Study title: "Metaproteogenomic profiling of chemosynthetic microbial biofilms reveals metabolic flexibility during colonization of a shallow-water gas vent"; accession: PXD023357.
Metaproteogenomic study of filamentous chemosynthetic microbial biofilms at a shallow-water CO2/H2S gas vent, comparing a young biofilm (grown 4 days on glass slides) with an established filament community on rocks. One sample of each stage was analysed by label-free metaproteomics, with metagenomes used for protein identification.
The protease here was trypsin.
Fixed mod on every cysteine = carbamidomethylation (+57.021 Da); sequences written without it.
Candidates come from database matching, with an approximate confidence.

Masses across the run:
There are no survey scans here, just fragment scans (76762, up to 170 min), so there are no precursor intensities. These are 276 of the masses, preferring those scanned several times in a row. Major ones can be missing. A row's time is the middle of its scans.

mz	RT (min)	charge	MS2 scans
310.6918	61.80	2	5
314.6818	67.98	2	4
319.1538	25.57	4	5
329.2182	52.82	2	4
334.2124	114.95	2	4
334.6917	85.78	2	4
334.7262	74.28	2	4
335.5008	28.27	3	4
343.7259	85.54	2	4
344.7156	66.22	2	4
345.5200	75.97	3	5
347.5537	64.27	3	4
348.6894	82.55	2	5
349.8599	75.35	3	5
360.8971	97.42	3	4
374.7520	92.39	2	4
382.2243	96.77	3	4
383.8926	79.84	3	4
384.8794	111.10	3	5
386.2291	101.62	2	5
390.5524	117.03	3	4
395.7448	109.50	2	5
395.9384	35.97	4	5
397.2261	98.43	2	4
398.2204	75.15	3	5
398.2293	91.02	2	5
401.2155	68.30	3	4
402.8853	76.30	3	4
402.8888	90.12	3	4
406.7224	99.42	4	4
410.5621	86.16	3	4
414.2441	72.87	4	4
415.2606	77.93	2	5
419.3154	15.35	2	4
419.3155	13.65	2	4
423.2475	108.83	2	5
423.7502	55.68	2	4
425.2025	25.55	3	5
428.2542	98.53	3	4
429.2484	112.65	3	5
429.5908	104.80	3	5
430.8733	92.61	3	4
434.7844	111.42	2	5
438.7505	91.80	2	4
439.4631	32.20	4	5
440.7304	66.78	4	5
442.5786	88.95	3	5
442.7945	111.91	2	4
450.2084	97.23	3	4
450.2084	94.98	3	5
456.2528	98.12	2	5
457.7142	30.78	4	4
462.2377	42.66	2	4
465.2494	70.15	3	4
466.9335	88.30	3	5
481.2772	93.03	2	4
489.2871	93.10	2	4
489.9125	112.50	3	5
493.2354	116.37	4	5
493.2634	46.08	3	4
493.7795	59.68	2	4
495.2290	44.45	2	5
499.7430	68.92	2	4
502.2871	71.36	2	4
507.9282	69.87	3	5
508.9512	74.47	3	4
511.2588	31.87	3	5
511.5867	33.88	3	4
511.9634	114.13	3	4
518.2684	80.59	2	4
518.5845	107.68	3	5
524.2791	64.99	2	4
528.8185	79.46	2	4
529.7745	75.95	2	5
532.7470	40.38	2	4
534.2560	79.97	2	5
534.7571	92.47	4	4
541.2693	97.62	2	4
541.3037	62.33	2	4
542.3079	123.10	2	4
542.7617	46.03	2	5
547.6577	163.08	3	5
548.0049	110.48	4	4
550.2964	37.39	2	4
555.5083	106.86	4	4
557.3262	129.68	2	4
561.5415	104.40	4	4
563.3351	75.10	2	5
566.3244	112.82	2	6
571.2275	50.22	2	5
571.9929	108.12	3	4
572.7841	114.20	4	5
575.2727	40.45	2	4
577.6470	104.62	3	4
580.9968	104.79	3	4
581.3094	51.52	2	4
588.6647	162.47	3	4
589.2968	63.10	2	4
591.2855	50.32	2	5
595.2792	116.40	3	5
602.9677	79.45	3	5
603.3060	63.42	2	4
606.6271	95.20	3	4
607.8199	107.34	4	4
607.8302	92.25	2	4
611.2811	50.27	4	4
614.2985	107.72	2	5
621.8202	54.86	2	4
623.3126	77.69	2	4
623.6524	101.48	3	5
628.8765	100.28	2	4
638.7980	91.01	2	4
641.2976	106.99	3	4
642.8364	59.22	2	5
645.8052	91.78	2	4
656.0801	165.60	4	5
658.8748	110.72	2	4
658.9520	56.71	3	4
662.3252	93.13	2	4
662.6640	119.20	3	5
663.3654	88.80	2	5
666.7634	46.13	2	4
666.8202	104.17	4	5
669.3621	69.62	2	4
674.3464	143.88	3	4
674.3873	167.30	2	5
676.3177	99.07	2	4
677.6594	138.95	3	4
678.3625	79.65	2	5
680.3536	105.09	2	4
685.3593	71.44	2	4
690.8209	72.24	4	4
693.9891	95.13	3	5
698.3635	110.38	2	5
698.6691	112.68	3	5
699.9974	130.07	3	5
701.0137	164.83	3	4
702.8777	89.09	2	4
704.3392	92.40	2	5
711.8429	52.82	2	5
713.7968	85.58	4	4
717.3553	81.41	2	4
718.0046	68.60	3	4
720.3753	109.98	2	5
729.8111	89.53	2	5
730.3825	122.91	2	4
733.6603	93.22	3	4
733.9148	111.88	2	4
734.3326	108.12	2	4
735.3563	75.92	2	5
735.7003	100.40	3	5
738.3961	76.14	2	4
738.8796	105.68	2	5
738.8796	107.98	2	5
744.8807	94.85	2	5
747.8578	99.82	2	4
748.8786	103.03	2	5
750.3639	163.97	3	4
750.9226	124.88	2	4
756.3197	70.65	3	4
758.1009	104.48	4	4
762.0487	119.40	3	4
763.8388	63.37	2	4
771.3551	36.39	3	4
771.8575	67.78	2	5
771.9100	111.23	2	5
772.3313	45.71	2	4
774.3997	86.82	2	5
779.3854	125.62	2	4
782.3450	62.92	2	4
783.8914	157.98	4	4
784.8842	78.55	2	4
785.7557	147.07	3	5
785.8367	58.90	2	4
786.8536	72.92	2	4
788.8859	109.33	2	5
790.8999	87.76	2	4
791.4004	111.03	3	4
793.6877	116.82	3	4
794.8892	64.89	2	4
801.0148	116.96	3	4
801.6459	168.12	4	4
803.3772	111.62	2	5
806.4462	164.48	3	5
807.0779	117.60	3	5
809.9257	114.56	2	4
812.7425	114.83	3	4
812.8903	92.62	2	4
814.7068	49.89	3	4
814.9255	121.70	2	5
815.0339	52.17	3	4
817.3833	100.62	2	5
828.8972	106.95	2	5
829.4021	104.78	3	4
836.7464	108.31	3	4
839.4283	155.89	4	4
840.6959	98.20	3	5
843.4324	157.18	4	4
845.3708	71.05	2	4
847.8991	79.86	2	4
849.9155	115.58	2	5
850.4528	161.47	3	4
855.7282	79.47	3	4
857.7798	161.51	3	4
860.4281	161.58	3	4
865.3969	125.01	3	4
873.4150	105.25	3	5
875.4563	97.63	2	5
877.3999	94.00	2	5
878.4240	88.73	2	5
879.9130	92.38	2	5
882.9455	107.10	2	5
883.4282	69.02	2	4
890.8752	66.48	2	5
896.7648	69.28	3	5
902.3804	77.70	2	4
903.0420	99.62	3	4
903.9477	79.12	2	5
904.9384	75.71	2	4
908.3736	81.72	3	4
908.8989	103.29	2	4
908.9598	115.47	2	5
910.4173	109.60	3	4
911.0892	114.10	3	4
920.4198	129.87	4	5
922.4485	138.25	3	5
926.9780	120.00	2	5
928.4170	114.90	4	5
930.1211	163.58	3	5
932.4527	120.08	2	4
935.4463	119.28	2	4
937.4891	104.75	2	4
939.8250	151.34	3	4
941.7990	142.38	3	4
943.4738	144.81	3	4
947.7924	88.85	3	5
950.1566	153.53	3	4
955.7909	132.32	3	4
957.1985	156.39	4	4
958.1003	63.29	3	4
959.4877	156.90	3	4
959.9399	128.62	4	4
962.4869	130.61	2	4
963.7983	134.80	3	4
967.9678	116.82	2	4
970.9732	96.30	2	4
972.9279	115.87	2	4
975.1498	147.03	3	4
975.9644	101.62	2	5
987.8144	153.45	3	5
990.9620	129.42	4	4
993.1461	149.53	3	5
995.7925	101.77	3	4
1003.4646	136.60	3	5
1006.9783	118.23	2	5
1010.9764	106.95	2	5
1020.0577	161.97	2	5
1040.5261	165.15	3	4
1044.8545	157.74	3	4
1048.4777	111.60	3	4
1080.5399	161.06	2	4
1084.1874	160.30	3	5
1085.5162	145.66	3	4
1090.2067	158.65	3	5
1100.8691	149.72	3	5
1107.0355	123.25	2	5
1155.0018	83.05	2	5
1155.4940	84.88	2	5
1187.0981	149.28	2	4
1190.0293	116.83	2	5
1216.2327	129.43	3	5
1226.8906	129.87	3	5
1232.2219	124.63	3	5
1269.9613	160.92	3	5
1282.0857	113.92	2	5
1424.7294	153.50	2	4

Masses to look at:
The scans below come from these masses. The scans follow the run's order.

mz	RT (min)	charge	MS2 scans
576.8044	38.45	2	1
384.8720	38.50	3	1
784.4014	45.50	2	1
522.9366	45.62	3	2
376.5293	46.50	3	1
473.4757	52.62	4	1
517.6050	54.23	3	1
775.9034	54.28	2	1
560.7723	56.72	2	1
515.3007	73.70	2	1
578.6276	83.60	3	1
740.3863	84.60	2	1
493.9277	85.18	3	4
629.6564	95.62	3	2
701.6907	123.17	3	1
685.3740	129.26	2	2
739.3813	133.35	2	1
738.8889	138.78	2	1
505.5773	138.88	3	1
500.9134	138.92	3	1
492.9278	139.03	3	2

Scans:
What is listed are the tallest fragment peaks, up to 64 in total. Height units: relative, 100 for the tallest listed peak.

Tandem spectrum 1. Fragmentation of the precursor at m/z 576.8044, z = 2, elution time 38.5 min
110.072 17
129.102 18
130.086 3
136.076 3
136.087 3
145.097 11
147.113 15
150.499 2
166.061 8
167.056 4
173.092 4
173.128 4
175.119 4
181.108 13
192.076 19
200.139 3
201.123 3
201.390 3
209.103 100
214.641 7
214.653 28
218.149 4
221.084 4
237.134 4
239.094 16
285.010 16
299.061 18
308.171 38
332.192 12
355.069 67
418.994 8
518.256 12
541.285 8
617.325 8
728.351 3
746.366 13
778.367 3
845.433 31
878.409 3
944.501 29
Ion assignments:
147.113,y1
218.149,y2
332.192,y3
518.256,y5
617.325,y6
746.366,y7
845.433,y8
944.501,y9
541.285,y10++
209.103,b2
308.171,b3
129.102,y1-H2O
130.086,y1-NH3
200.139,y2-H2O
201.123,y2-NH3
728.351,y7-H2O
181.108,a2
237.134,int. HV
110.072,immonium H
Assignment: AHVVEVGENAK
Confidence: 0.99

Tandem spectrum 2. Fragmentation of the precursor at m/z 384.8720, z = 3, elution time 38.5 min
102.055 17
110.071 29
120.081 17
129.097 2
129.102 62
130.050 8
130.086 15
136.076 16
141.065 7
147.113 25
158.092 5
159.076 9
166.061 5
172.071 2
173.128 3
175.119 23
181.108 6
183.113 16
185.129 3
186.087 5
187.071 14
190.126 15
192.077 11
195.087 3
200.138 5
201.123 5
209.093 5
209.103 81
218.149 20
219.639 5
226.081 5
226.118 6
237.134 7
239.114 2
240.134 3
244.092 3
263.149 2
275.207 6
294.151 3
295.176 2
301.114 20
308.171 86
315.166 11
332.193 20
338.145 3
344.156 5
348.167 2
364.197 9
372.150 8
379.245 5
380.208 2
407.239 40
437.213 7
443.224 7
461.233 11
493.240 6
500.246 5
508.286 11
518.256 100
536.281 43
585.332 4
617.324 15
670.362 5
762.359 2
Same neutral mass as scan 1, in a different charge state and at about the same time. The peaks in common include that scan's b2, b3, y1, y2, y3, y5 and y6.
Ion assignments:
147.113,y1
218.149,y2
332.193,y3
461.233,y4
518.256,y5
617.324,y6
209.103,b2
308.171,b3
407.239,b4
536.281,b5
129.102,y1-H2O
130.086,y1-NH3
200.138,y2-H2O
201.123,y2-NH3
315.166,y3-NH3
443.224,y4-H2O
500.246,y5-H2O
181.108,a2
379.245,a4
508.286,a5
158.092,int. NA-CO
159.076,int. GE-CO
186.087,int. NA
187.071,int. GE
226.081,int. EN-H2O
237.134,int. HV
244.092,int. EN
301.114,int. GEN
372.150,int. GENA
102.055,immonium E
110.071,immonium H
Assignment: AHVVEVGENAK
Confidence: 0.99

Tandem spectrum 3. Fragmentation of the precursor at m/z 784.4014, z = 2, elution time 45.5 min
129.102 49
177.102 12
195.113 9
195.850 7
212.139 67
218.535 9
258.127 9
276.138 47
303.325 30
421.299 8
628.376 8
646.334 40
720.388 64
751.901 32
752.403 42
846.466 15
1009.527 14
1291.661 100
Ion assignments:
846.466,y8
1009.527,y9
1291.661,y12
646.334,y12++
276.138,b2
129.102,y1-H2O
212.139,b2-CH4SO
258.127,b2-H2O
751.901,precursor-CH4SO++
752.403,precursor-CH4SO++ iso1
Assignment: KM[Oxidation]PGQYGNTQVTVK picked at isotope +1
Confidence: 0.60

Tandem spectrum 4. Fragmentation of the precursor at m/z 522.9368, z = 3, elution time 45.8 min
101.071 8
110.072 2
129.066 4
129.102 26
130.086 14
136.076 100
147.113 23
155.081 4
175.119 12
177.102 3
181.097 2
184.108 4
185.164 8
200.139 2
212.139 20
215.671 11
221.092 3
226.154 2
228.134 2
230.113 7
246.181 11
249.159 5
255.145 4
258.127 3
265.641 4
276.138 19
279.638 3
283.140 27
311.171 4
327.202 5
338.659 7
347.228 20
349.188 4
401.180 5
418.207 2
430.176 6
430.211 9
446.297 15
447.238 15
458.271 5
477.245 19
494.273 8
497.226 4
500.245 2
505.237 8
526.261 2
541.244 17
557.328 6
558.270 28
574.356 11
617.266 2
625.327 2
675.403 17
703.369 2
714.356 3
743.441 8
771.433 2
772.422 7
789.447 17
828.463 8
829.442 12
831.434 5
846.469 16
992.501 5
Ion assignments:
147.113,y1
246.181,y2
347.228,y3
446.297,y4
574.356,y5
675.403,y6
789.447,y7
846.469,y8
276.138,b2
430.211,b4
558.270,b5
279.638,b5++
497.226,b9++
129.102,y1-H2O
130.086,y1-NH3
557.328,y5-NH3
771.433,y7-H2O
772.422,y7-NH3
828.463,y8-H2O
829.442,y8-NH3
992.501,y9-NH3
212.139,b2-CH4SO
258.127,b2-H2O
494.273,b5-CH4SO
541.244,b5-NH3
714.356,b7-CH4SO
155.081,int. PG
200.139,int. QV-CO
221.092,int. YG
228.134,int. QV
230.113,int. TQ
283.140,int. PGQ
401.180,int. GNTQ
430.176,int. M[Oxidation]PGQ
617.266,int. PGQYGN
101.071,immonium Q
136.076,immonium Y
Assignment: KM[Oxidation]PGQYGNTQVTVK
Confidence: 0.99

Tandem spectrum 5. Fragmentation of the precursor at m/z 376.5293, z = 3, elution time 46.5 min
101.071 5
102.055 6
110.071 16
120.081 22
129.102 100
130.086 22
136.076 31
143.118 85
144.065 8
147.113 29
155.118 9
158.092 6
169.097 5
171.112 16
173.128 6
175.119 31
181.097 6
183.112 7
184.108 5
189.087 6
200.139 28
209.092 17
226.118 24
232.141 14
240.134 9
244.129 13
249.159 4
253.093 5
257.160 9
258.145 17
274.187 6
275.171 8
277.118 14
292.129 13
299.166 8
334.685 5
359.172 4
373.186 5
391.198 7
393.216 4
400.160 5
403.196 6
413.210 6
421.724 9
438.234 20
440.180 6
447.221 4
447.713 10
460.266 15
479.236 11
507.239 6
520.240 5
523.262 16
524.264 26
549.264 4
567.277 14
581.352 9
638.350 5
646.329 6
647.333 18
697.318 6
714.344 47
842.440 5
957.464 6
Ion assignments:
147.113,y1
275.171,y2
438.234,y3
567.277,y4
714.344,y5
842.440,y6
421.724,y6++
957.464,y7
479.236,y7++
171.112,b2
129.102,y1-H2O
130.086,y1-NH3
257.160,y2-H2O
549.264,y4-H2O
697.318,y5-NH3
413.210,y6-NH3++
143.118,a2
258.145,a3
391.198,int. DKF
440.180,int. FEY
520.240,int. DKFE
101.071,immonium Q
102.055,immonium E
120.081,immonium F
136.076,immonium Y
Assignment: AVDKFEYQK
Confidence: 0.99

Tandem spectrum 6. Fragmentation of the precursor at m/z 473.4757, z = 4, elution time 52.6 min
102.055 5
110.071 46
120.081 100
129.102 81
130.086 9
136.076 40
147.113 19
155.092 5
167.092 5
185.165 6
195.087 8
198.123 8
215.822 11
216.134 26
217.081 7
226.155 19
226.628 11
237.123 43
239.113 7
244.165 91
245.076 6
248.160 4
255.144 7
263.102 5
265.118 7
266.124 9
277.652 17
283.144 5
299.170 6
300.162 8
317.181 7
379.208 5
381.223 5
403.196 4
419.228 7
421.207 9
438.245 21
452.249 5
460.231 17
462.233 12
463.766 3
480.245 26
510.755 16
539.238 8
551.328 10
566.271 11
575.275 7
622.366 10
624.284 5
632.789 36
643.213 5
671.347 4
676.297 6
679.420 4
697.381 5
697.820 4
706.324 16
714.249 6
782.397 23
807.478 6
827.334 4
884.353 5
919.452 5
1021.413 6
Ion assignments:
147.113,y1
244.165,y2
381.223,y3
438.245,y4
551.328,y5
622.366,y6
782.397,y7
919.452,y8
460.231,y8++
510.755,y9++
575.275,y10++
632.789,y11++
706.324,y12++
216.134,b2
317.181,b3
480.245,b4
129.102,y1-H2O
130.086,y1-NH3
226.155,y2-H2O
566.271,y10-H2O++
198.123,b2-H2O
299.170,b3-H2O
462.233,b4-H2O
452.249,a4
167.092,int. GH-CO
195.087,int. GH
217.081,int. DE-CO
237.123,int. TY-CO
239.113,int. TH
245.076,int. DE
263.102,int. FD
265.118,int. TY
379.208,int. AIGH
102.055,immonium E
110.071,immonium H
120.081,immonium F
136.076,immonium Y
Assignment: SKTYFDETHCAIGHPK
Confidence: 0.99

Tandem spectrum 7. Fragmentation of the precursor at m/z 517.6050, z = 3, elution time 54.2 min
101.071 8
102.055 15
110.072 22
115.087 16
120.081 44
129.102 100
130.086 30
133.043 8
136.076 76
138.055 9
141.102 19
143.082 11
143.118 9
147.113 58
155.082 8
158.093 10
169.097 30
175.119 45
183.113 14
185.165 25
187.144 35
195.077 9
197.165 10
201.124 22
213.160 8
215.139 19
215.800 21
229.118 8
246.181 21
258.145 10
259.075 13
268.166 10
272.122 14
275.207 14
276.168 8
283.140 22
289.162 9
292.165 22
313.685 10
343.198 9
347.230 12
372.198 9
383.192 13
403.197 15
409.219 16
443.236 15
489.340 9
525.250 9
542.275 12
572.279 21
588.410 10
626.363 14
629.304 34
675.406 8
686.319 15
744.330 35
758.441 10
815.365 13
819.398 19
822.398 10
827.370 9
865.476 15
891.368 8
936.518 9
Relative to scan 4, this peptide measures about 16.00 Da lighter. Shared peaks include that scan's y1, y2, y3 and y6. Shifted by that mass: scan 4's b5 to 542.275.
Ion assignments:
147.113,y1
246.181,y2
347.230,y3
675.406,y6
542.275,b5
129.102,y1-H2O
130.086,y1-NH3
215.139,y4-NH3++
525.250,b5-NH3
283.140,int. PGQ
101.071,immonium Q
136.076,immonium Y
Assignment: KMPGQYGNTQVTVK
Confidence: 0.90

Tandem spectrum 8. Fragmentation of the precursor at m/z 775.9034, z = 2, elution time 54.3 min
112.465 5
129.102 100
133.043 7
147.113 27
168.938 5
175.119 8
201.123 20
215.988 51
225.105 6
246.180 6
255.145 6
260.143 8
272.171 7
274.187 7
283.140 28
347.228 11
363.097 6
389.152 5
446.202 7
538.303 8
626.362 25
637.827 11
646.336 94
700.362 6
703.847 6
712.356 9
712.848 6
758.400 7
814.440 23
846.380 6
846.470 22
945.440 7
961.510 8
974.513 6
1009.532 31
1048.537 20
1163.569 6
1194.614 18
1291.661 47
Same neutral mass as scan 7, in a different charge state and at about the same time. Shared peaks include that scan's y1, y2 and y3.
Ion assignments:
147.113,y1
246.180,y2
347.228,y3
846.470,y8
1009.532,y9
1194.614,y11
1291.661,y12
646.336,y12++
260.143,b2
129.102,y1-H2O
637.827,y12-NH3++
201.123,int. VT
283.140,int. PGQ
446.202,int. PGQY
Assignment: KMPGQYGNTQVTVK
Confidence: 0.99

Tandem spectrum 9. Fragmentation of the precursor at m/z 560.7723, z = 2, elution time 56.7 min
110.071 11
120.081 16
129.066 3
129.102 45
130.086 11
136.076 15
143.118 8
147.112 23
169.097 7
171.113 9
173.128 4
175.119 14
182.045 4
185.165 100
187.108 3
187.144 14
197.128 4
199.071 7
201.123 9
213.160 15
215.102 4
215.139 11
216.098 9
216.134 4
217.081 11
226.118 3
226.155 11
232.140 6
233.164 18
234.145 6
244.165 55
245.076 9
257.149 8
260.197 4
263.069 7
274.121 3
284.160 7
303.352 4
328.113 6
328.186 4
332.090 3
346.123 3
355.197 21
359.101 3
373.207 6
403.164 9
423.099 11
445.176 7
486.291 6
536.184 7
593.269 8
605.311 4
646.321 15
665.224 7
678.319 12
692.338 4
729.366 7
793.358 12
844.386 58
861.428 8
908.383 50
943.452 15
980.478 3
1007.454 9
Ion assignments:
147.112,y1
244.165,y2
373.207,y3
486.291,y4
646.321,y5
793.358,y6
908.383,y7
1007.454,y8
213.160,b2
328.186,b3
129.102,y1-H2O
130.086,y1-NH3
226.155,y2-H2O
355.197,y3-H2O
844.386,y7-CH4SO
943.452,y8-CH4SO
185.165,a2
187.108,int. VD-CO
215.102,int. VD
263.069,int. DM[Oxidation]
274.121,int. CI
403.164,int. CIE
423.099,int. DM[Oxidation]C
536.184,int. DM[Oxidation]CI
Assignment: LVDM[Oxidation]CIEPK
Confidence: 0.99

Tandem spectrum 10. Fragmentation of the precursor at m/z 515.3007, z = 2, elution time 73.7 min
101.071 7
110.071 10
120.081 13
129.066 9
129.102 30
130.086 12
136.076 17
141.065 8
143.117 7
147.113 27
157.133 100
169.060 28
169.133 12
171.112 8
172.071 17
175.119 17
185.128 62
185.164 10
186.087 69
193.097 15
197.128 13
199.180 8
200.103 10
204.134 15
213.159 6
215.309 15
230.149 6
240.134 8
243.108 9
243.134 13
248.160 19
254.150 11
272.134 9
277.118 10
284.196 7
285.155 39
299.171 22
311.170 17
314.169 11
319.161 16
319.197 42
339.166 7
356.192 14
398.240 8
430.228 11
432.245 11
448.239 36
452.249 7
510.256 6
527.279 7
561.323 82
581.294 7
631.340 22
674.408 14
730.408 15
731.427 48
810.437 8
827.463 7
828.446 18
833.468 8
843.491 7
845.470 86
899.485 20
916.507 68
Ion assignments:
147.113,y1
248.160,y2
319.197,y3
448.239,y4
561.323,y5
674.408,y6
731.427,y7
845.470,y8
916.507,y9
185.128,b2
299.171,b3
356.192,b4
129.102,y1-H2O
130.086,y1-NH3
230.149,y2-H2O
430.228,y4-H2O
827.463,y8-H2O
828.446,y8-NH3
899.485,y9-NH3
339.166,b4-NH3
452.249,b5-NH3
157.133,a2
143.117,int. GI-CO
171.112,int. GI
172.071,int. NG
186.087,int. AN
243.108,int. ANG
243.134,int. IE
284.196,int. GII
285.155,int. NGI
314.169,int. IEA
398.240,int. NGII
Assignment: IANGIIEATK
Confidence: 0.50
Not ruled out: IANGILEATK - 0.50
The sequence fits with Ile and with Leu.

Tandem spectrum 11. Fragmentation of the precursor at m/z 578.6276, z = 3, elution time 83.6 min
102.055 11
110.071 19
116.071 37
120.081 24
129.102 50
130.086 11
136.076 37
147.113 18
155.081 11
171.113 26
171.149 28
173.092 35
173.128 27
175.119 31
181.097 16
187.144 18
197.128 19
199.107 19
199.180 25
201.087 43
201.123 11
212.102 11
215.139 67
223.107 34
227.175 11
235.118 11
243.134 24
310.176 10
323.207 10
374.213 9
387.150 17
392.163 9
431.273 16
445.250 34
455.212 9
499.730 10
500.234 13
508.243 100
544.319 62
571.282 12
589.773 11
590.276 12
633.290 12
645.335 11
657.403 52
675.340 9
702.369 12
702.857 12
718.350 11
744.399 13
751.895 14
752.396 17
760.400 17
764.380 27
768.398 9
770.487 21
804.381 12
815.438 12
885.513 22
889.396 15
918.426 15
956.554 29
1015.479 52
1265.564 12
Ion assignments:
147.113,y1
804.381,y8
918.426,y9
1015.479,y10
508.243,y10++
589.773,y11++
227.175,b2
129.102,y1-H2O
130.086,y1-NH3
499.730,y10-NH3++
199.180,a2
102.055,immonium E
136.076,immonium Y
500.234,y10-NH3++ iso1
590.276,y11++ iso1
Assignment: LLAEAGYPNGVSNENGK picked at isotope +1
Confidence: 0.85

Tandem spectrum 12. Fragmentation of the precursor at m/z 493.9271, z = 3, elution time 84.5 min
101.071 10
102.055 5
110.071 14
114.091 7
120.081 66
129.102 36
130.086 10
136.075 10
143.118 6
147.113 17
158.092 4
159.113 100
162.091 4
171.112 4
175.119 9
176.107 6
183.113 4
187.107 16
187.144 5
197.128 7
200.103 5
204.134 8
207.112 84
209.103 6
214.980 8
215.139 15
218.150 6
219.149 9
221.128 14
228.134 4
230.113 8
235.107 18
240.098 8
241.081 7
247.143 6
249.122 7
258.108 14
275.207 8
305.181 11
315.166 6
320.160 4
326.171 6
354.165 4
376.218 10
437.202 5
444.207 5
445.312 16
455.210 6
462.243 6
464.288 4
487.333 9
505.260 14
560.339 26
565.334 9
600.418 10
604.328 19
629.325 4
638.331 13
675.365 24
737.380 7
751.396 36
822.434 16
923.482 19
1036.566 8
Ion assignments:
147.113,y1
275.207,y2
445.312,y4
560.339,y5
675.365,y6
822.434,y7
923.482,y8
462.243,y8++
1036.566,y9
444.207,b4
129.102,y1-H2O
130.086,y1-NH3
183.113,b2-H2O
101.071,immonium Q
120.081,immonium F
Assignment: TVQDITFDN[Deamidated]GLKK
Confidence: 0.99

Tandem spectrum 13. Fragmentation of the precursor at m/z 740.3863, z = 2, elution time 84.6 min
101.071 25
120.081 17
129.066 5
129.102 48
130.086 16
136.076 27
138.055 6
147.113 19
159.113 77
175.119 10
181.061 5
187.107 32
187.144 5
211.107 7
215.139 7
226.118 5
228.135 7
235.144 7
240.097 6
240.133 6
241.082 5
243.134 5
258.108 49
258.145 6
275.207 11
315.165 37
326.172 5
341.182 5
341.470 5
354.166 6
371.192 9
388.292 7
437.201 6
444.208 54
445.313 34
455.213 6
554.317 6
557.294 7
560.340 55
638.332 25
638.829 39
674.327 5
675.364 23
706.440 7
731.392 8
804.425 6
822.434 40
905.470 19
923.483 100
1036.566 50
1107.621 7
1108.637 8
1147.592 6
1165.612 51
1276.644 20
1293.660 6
Same neutral mass as scan 12, at another charge and at about the same time. The peaks in common include scan 12's y1, y2, y4, y5, y6, y7, y8 and y9.
Ion assignments:
147.113,y1
275.207,y2
388.292,y3
445.313,y4
560.340,y5
675.364,y6
822.434,y7
923.483,y8
1036.566,y9
444.208,b4
557.294,b5
129.102,y1-H2O
130.086,y1-NH3
804.425,y7-H2O
905.470,y8-H2O
187.144,int. IT-CO
215.139,int. IT
228.135,int. VQ
101.071,immonium Q
120.081,immonium F
Assignment: TVQDITFDN[Deamidated]GLKK
Confidence: 0.99

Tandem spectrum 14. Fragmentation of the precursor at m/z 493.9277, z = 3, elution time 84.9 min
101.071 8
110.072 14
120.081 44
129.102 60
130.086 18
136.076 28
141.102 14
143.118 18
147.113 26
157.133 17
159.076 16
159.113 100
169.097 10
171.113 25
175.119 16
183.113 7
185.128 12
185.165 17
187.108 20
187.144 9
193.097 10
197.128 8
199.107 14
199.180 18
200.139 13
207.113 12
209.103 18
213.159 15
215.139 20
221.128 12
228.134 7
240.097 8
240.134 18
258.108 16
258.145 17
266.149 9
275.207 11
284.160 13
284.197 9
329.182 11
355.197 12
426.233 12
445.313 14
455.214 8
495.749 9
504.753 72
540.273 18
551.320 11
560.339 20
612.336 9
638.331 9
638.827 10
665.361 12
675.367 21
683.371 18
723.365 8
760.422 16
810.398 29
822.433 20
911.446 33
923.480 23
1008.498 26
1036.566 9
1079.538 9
The same precursor as scan 12 and at about the same time. Shared peaks include that scan's y1, y2, y4, y5, y6, y7, y8 and y9.
Ion assignments:
147.113,y1
275.207,y2
445.313,y4
560.339,y5
675.367,y6
822.433,y7
923.480,y8
1036.566,y9
329.182,b3
129.102,y1-H2O
130.086,y1-NH3
183.113,b2-H2O
101.071,immonium Q
120.081,immonium F
Assignment: TVQDITFDN[Deamidated]GLKK
Confidence: 0.99

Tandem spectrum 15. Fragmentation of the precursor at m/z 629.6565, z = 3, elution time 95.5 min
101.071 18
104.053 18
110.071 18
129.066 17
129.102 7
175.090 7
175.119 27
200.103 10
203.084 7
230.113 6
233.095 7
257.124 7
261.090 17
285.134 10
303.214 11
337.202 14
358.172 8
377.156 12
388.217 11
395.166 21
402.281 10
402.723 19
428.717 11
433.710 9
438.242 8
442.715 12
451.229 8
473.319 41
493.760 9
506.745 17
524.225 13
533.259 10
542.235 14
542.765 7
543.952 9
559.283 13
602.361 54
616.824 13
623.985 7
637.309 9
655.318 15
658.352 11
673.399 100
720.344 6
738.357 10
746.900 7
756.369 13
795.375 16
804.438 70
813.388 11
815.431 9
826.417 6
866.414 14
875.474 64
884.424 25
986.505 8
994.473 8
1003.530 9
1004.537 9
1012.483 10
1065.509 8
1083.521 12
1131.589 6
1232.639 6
Ion assignments:
175.119,y1
303.214,y2
402.281,y3
473.319,y4
602.361,y5
673.399,y6
337.202,y6++
804.438,y7
402.723,y7++
875.474,y8
438.242,y8++
1003.530,y9
1131.589,y11
1232.639,y12
616.824,y12++
746.900,y14++
815.431,y15++
543.952,y15+++
395.166,b3
542.235,b4
655.318,b5
756.369,b6
813.388,b7
884.424,b8
442.715,b8++
1012.483,b9
506.745,b9++
1083.521,b10
986.505,y9-NH3
493.760,y9-NH3++
377.156,b3-H2O
524.225,b4-H2O
637.309,b5-H2O
738.357,b6-H2O
795.375,b7-H2O
866.414,b8-H2O
433.710,b8-H2O++
994.473,b9-H2O
1065.509,b10-H2O
533.259,b10-H2O++
230.113,a2
623.985,precursor-NH3+++
129.066,int. GA
175.090,int. AM-CO
200.103,int. AQ
203.084,int. AM
257.124,int. GAQ
285.134,int. HF
358.172,int. TGAQ
101.071,immonium Q
104.053,immonium M
110.071,immonium H
1004.537,y9 iso1
Assignment: EQHFITGAQAMAEAVKR
Confidence: 0.99

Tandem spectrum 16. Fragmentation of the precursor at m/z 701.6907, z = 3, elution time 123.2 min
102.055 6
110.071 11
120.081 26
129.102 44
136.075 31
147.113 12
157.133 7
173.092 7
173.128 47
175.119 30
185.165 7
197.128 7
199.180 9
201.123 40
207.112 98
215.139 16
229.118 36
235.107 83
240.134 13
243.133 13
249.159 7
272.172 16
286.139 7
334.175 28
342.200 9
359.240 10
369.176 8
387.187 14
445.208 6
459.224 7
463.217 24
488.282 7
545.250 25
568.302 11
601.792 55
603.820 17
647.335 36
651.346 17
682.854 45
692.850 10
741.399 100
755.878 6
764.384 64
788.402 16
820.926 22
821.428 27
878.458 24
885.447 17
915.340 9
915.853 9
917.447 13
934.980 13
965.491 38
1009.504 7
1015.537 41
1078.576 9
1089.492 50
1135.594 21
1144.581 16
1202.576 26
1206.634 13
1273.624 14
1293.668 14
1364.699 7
Ion assignments:
175.119,y1
741.399,y6
878.458,y7
965.491,y8
1078.576,y9
1135.594,y10
568.302,y10++
1206.634,y11
603.820,y11++
1293.668,y12
647.335,y12++
1364.699,y13
682.854,y13++
764.384,y14++
820.926,y15++
885.447,y16++
934.980,y17++
235.107,b2
334.175,b3
463.217,b4
755.878,y14-NH3++
445.208,b4-H2O
207.112,a2
173.128,int. LS-CO
201.123,int. LS
215.139,int. EI-CO
229.118,int. VE
243.133,int. EI
342.200,int. VEI
102.055,immonium E
110.071,immonium H
120.081,immonium F
136.075,immonium Y
821.428,y15++ iso1
Assignment: SFVEIYASAGLSHPNQLNR
Confidence: 0.99

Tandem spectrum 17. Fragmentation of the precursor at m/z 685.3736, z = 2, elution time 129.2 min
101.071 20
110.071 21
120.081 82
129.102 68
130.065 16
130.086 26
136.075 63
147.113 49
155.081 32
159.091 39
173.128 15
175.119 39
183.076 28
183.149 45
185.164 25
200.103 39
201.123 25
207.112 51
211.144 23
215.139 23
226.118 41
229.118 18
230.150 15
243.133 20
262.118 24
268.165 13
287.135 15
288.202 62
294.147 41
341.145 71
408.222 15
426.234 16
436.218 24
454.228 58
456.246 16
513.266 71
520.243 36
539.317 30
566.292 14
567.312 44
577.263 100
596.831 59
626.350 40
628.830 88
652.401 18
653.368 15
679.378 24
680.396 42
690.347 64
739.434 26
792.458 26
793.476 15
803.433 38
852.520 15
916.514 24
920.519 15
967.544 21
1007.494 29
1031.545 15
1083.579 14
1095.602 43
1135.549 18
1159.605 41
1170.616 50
Ion assignments:
147.113,y1
294.147,y2
520.243,y4
577.263,y5
690.347,y6
803.433,y7
916.514,y8
1031.545,y9
1159.605,y11
628.830,y12++
211.144,b2
268.165,b3
454.228,b5
567.312,b6
680.396,b7
793.476,b8
129.102,y1-H2O
130.086,y1-NH3
230.150,y2-CH4SO
456.246,y4-CH4SO
513.266,y5-CH4SO
626.350,y6-CH4SO
739.434,y7-CH4SO
852.520,y8-CH4SO
967.544,y9-CH4SO
1095.602,y11-CH4SO
596.831,y12-CH4SO++
436.218,b5-H2O
183.149,a2
426.234,a5
539.317,a6
652.401,a7
653.368,precursor-CH4SO++
226.118,int. PGA
341.145,int. PGAD
Assignment: LPGADLLLGPEM[Oxidation]K
Confidence: 0.99

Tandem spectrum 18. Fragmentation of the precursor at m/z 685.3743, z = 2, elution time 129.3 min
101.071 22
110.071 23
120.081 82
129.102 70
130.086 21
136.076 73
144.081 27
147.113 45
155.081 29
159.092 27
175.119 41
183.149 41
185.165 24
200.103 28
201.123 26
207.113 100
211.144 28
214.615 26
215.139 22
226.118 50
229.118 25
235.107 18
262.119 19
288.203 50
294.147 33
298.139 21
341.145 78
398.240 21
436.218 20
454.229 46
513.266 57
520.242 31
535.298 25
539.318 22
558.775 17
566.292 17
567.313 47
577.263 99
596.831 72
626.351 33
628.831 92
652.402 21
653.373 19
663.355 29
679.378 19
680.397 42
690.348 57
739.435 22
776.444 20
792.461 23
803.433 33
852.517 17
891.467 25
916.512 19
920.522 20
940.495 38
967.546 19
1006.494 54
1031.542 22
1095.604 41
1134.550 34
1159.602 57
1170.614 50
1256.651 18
Same precursor as scan 17 and at about the same time. Recurring here: scan 17's y4, y5, y6, y7, y8, y9, y11 and y12++.
Ion assignments:
147.113,y1
294.147,y2
520.242,y4
577.263,y5
690.348,y6
803.433,y7
916.512,y8
1031.542,y9
1159.602,y11
1256.651,y12
628.831,y12++
211.144,b2
454.229,b5
567.313,b6
680.397,b7
129.102,y1-H2O
130.086,y1-NH3
513.266,y5-CH4SO
626.351,y6-CH4SO
739.435,y7-CH4SO
852.517,y8-CH4SO
967.546,y9-CH4SO
1095.604,y11-CH4SO
596.831,y12-CH4SO++
436.218,b5-H2O
183.149,a2
539.318,a6
652.402,a7
653.373,precursor-CH4SO++
226.118,int. PGA
341.145,int. PGAD
Assignment: LPGADLLLGPEM[Oxidation]K
Confidence: 0.99

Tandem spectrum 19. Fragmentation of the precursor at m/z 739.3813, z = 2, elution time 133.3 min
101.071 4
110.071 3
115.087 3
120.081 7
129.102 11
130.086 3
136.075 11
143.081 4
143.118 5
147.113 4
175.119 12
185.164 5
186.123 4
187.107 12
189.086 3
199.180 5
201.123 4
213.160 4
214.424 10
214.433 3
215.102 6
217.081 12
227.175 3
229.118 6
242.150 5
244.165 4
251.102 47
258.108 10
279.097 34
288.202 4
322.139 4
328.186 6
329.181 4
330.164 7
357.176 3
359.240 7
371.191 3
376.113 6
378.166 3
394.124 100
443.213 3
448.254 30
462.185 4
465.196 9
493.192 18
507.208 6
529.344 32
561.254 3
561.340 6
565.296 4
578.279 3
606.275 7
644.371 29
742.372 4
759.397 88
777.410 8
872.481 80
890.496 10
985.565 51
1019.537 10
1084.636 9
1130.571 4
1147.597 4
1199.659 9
Ion assignments:
175.119,y1
288.202,y2
359.240,y3
529.344,y5
644.371,y6
759.397,y7
872.481,y8
985.565,y9
1084.636,y10
1199.659,y11
279.097,b2
394.124,b3
493.192,b4
606.275,b5
742.372,y7-NH3
376.113,b3-H2O
251.102,a2
465.196,a4
578.279,a5
185.164,int. VL-CO
187.107,int. DV-CO
199.180,int. LL-CO
201.123,int. LN[Deamidated]-CO
213.160,int. VL
215.102,int. DV
227.175,int. LL
229.118,int. LN[Deamidated]
242.150,int. AVA
328.186,int. DVL
357.176,int. DAVA
378.166,int. YDV
136.075,immonium Y
Assignment: DYDVLLN[Deamidated]DAVALR
Confidence: 0.99

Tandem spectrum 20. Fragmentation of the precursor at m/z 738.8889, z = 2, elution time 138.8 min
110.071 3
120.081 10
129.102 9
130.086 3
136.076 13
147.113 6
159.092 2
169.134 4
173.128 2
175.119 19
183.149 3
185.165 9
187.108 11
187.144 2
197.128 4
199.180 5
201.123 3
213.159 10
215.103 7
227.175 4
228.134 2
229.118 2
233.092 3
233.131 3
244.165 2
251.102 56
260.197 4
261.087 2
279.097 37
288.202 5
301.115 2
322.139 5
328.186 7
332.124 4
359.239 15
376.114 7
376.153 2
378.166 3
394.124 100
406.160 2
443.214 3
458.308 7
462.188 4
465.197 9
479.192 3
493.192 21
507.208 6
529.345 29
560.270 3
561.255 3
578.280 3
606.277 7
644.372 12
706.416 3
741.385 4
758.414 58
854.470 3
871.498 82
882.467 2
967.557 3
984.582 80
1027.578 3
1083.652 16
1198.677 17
Against scan 19, this peptide measures about 0.98 Da lighter. The peaks in common include that scan's b3, b4, b5, y1, y2, y3, y5 and y6. Moved by the same mass: scan 19's y7 to 758.414, y8 to 871.498, y9 to 984.582, y10 to 1083.652, y11 to 1198.677.
Ion assignments:
175.119,y1
288.202,y2
359.239,y3
458.308,y4
529.345,y5
644.372,y6
758.414,y7
871.498,y8
984.582,y9
1083.652,y10
1198.677,y11
279.097,b2
394.124,b3
493.192,b4
606.277,b5
741.385,y7-NH3
854.470,y8-NH3
967.557,y9-NH3
261.087,b2-H2O
376.114,b3-H2O
251.102,a2
465.197,a4
578.280,a5
185.165,int. VL-CO
187.108,int. DV-CO
199.180,int. LL-CO
213.159,int. VL
215.103,int. DV
227.175,int. LL
228.134,int. LN
301.115,int. NDA
328.186,int. DVL
378.166,int. YDV
136.076,immonium Y
Assignment: DYDVLLNDAVALR
Confidence: 0.99

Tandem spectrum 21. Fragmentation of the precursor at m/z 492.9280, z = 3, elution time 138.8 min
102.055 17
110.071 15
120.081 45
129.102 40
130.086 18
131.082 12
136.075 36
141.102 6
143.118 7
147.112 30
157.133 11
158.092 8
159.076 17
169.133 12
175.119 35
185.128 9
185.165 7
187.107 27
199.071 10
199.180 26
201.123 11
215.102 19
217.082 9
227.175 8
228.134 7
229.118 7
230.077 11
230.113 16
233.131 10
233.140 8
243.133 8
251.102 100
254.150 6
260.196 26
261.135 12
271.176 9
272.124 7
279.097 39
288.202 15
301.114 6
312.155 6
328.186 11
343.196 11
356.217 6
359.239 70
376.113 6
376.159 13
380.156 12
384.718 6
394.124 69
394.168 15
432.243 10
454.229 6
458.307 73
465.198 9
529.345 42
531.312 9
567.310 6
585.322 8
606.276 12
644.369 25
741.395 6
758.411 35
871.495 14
The same neutral mass as scan 20, in a different charge state and at about the same time. Shared peaks include scan 20's y1, y2, y3, y4, y5, y6, y7 and y8.
Ion assignments:
175.119,y1
288.202,y2
359.239,y3
458.307,y4
529.345,y5
644.369,y6
758.411,y7
871.495,y8
279.097,b2
394.124,b3
606.276,b5
158.092,y1-NH3
271.176,y2-NH3
376.113,b3-H2O
251.102,a2
157.133,int. AL-CO
185.128,int. AL
187.107,int. DV-CO
199.180,int. LL-CO
215.102,int. DV
227.175,int. LL
228.134,int. LN
230.077,int. ND
301.114,int. NDA
328.186,int. DVL
136.075,immonium Y
Assignment: DYDVLLNDAVALR
Confidence: 0.99

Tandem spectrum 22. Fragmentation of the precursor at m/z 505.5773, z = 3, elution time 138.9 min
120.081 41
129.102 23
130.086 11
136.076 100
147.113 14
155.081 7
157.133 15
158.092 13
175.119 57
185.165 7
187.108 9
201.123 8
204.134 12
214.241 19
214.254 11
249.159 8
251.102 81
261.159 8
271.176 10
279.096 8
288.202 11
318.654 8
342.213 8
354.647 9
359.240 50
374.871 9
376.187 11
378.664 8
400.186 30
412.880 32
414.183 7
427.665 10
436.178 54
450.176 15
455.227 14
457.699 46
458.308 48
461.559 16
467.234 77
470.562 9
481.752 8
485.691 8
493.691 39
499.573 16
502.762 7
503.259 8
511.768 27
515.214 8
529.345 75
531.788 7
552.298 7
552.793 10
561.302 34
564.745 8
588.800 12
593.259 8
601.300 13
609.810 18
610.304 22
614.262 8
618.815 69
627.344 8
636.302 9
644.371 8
Relative to scan 20, this peptide measures about 37.95 Da heavier. Recurring here: scan 20's b2, y1, y2, y3, y4 and y5.
Ion assignments:
175.119,y1
288.202,y2
359.240,y3
458.308,y4
529.345,y5
455.227,y8++
511.768,y9++
561.302,y10++
618.815,y11++
412.880,y11+++
467.234,y12+++
279.096,b2
158.092,y1-NH3
271.176,y2-NH3
342.213,y3-NH3
502.762,y9-H2O++
503.259,y9-NH3++
552.298,y10-H2O++
552.793,y10-NH3++
609.810,y11-H2O++
610.304,y11-NH3++
251.102,a2
499.573,precursor-H2O+++
136.076,immonium Y
Assignment: DYDVLLNDAVALR plus a calcium ion in place of two protons (+37.947 Da), site not determined
Confidence: 0.90

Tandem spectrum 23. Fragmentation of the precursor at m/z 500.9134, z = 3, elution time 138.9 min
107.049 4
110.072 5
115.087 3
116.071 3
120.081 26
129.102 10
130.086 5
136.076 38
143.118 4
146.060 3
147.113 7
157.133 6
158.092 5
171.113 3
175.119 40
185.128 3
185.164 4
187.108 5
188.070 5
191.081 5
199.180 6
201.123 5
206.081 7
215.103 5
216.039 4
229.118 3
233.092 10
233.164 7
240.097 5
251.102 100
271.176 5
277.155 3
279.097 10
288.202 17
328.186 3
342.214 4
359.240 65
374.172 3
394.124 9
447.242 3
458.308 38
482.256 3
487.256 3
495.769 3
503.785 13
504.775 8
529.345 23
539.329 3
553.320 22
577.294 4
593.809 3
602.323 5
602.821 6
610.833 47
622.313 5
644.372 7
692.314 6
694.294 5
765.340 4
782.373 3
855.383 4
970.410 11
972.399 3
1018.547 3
Relative to scan 20, the neutral mass is about 23.96 Da heavier. The peaks in common include that scan's b2, b3, y1, y2, y3, y4 and y5. Moved by the same mass: that scan's y7 to 782.373.
Ion assignments:
175.119,y1
288.202,y2
359.240,y3
458.308,y4
529.345,y5
782.373,y7
504.775,y9++
279.097,b2
394.124,b3
158.092,y1-NH3
271.176,y2-NH3
342.214,y3-NH3
765.340,y7-NH3
495.769,y9-H2O++
602.821,y11-H2O++
251.102,a2
143.118,int. AV-CO
157.133,int. AL-CO
171.113,int. AV
185.128,int. AL
187.108,int. DV-CO
215.103,int. DV
328.186,int. DVL
136.076,immonium Y
Assignment: DYDVLLNDAVALR plus an aluminium ion in place of three protons (+23.958 Da), site not determined
Confidence: 0.90

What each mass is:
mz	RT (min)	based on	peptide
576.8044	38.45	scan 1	AHVVEVGENAK
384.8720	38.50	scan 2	AHVVEVGENAK
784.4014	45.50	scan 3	KM[Oxidation]PGQYGNTQVTVK picked at isotope +1 (uncertain)
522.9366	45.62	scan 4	KM[Oxidation]PGQYGNTQVTVK
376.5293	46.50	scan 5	AVDKFEYQK
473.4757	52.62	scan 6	SKTYFDETHCAIGHPK
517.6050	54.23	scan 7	KMPGQYGNTQVTVK
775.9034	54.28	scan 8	KMPGQYGNTQVTVK
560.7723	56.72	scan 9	LVDM[Oxidation]CIEPK
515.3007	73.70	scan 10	IANGIIEATK (I or L uncertain)
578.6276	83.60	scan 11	LLAEAGYPNGVSNENGK picked at isotope +1
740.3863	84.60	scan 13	TVQDITFDN[Deamidated]GLKK
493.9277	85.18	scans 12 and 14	TVQDITFDN[Deamidated]GLKK
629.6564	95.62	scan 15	EQHFITGAQAMAEAVKR
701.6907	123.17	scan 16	SFVEIYASAGLSHPNQLNR
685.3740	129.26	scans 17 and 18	LPGADLLLGPEM[Oxidation]K
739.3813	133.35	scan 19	DYDVLLN[Deamidated]DAVALR
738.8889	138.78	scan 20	DYDVLLNDAVALR
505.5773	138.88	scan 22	DYDVLLNDAVALR with a calcium ion in place of two protons (+37.947 Da) (unlocalised)
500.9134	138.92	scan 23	DYDVLLNDAVALR plus an aluminium ion in place of three protons (+23.958 Da), site not determined
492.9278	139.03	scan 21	DYDVLLNDAVALR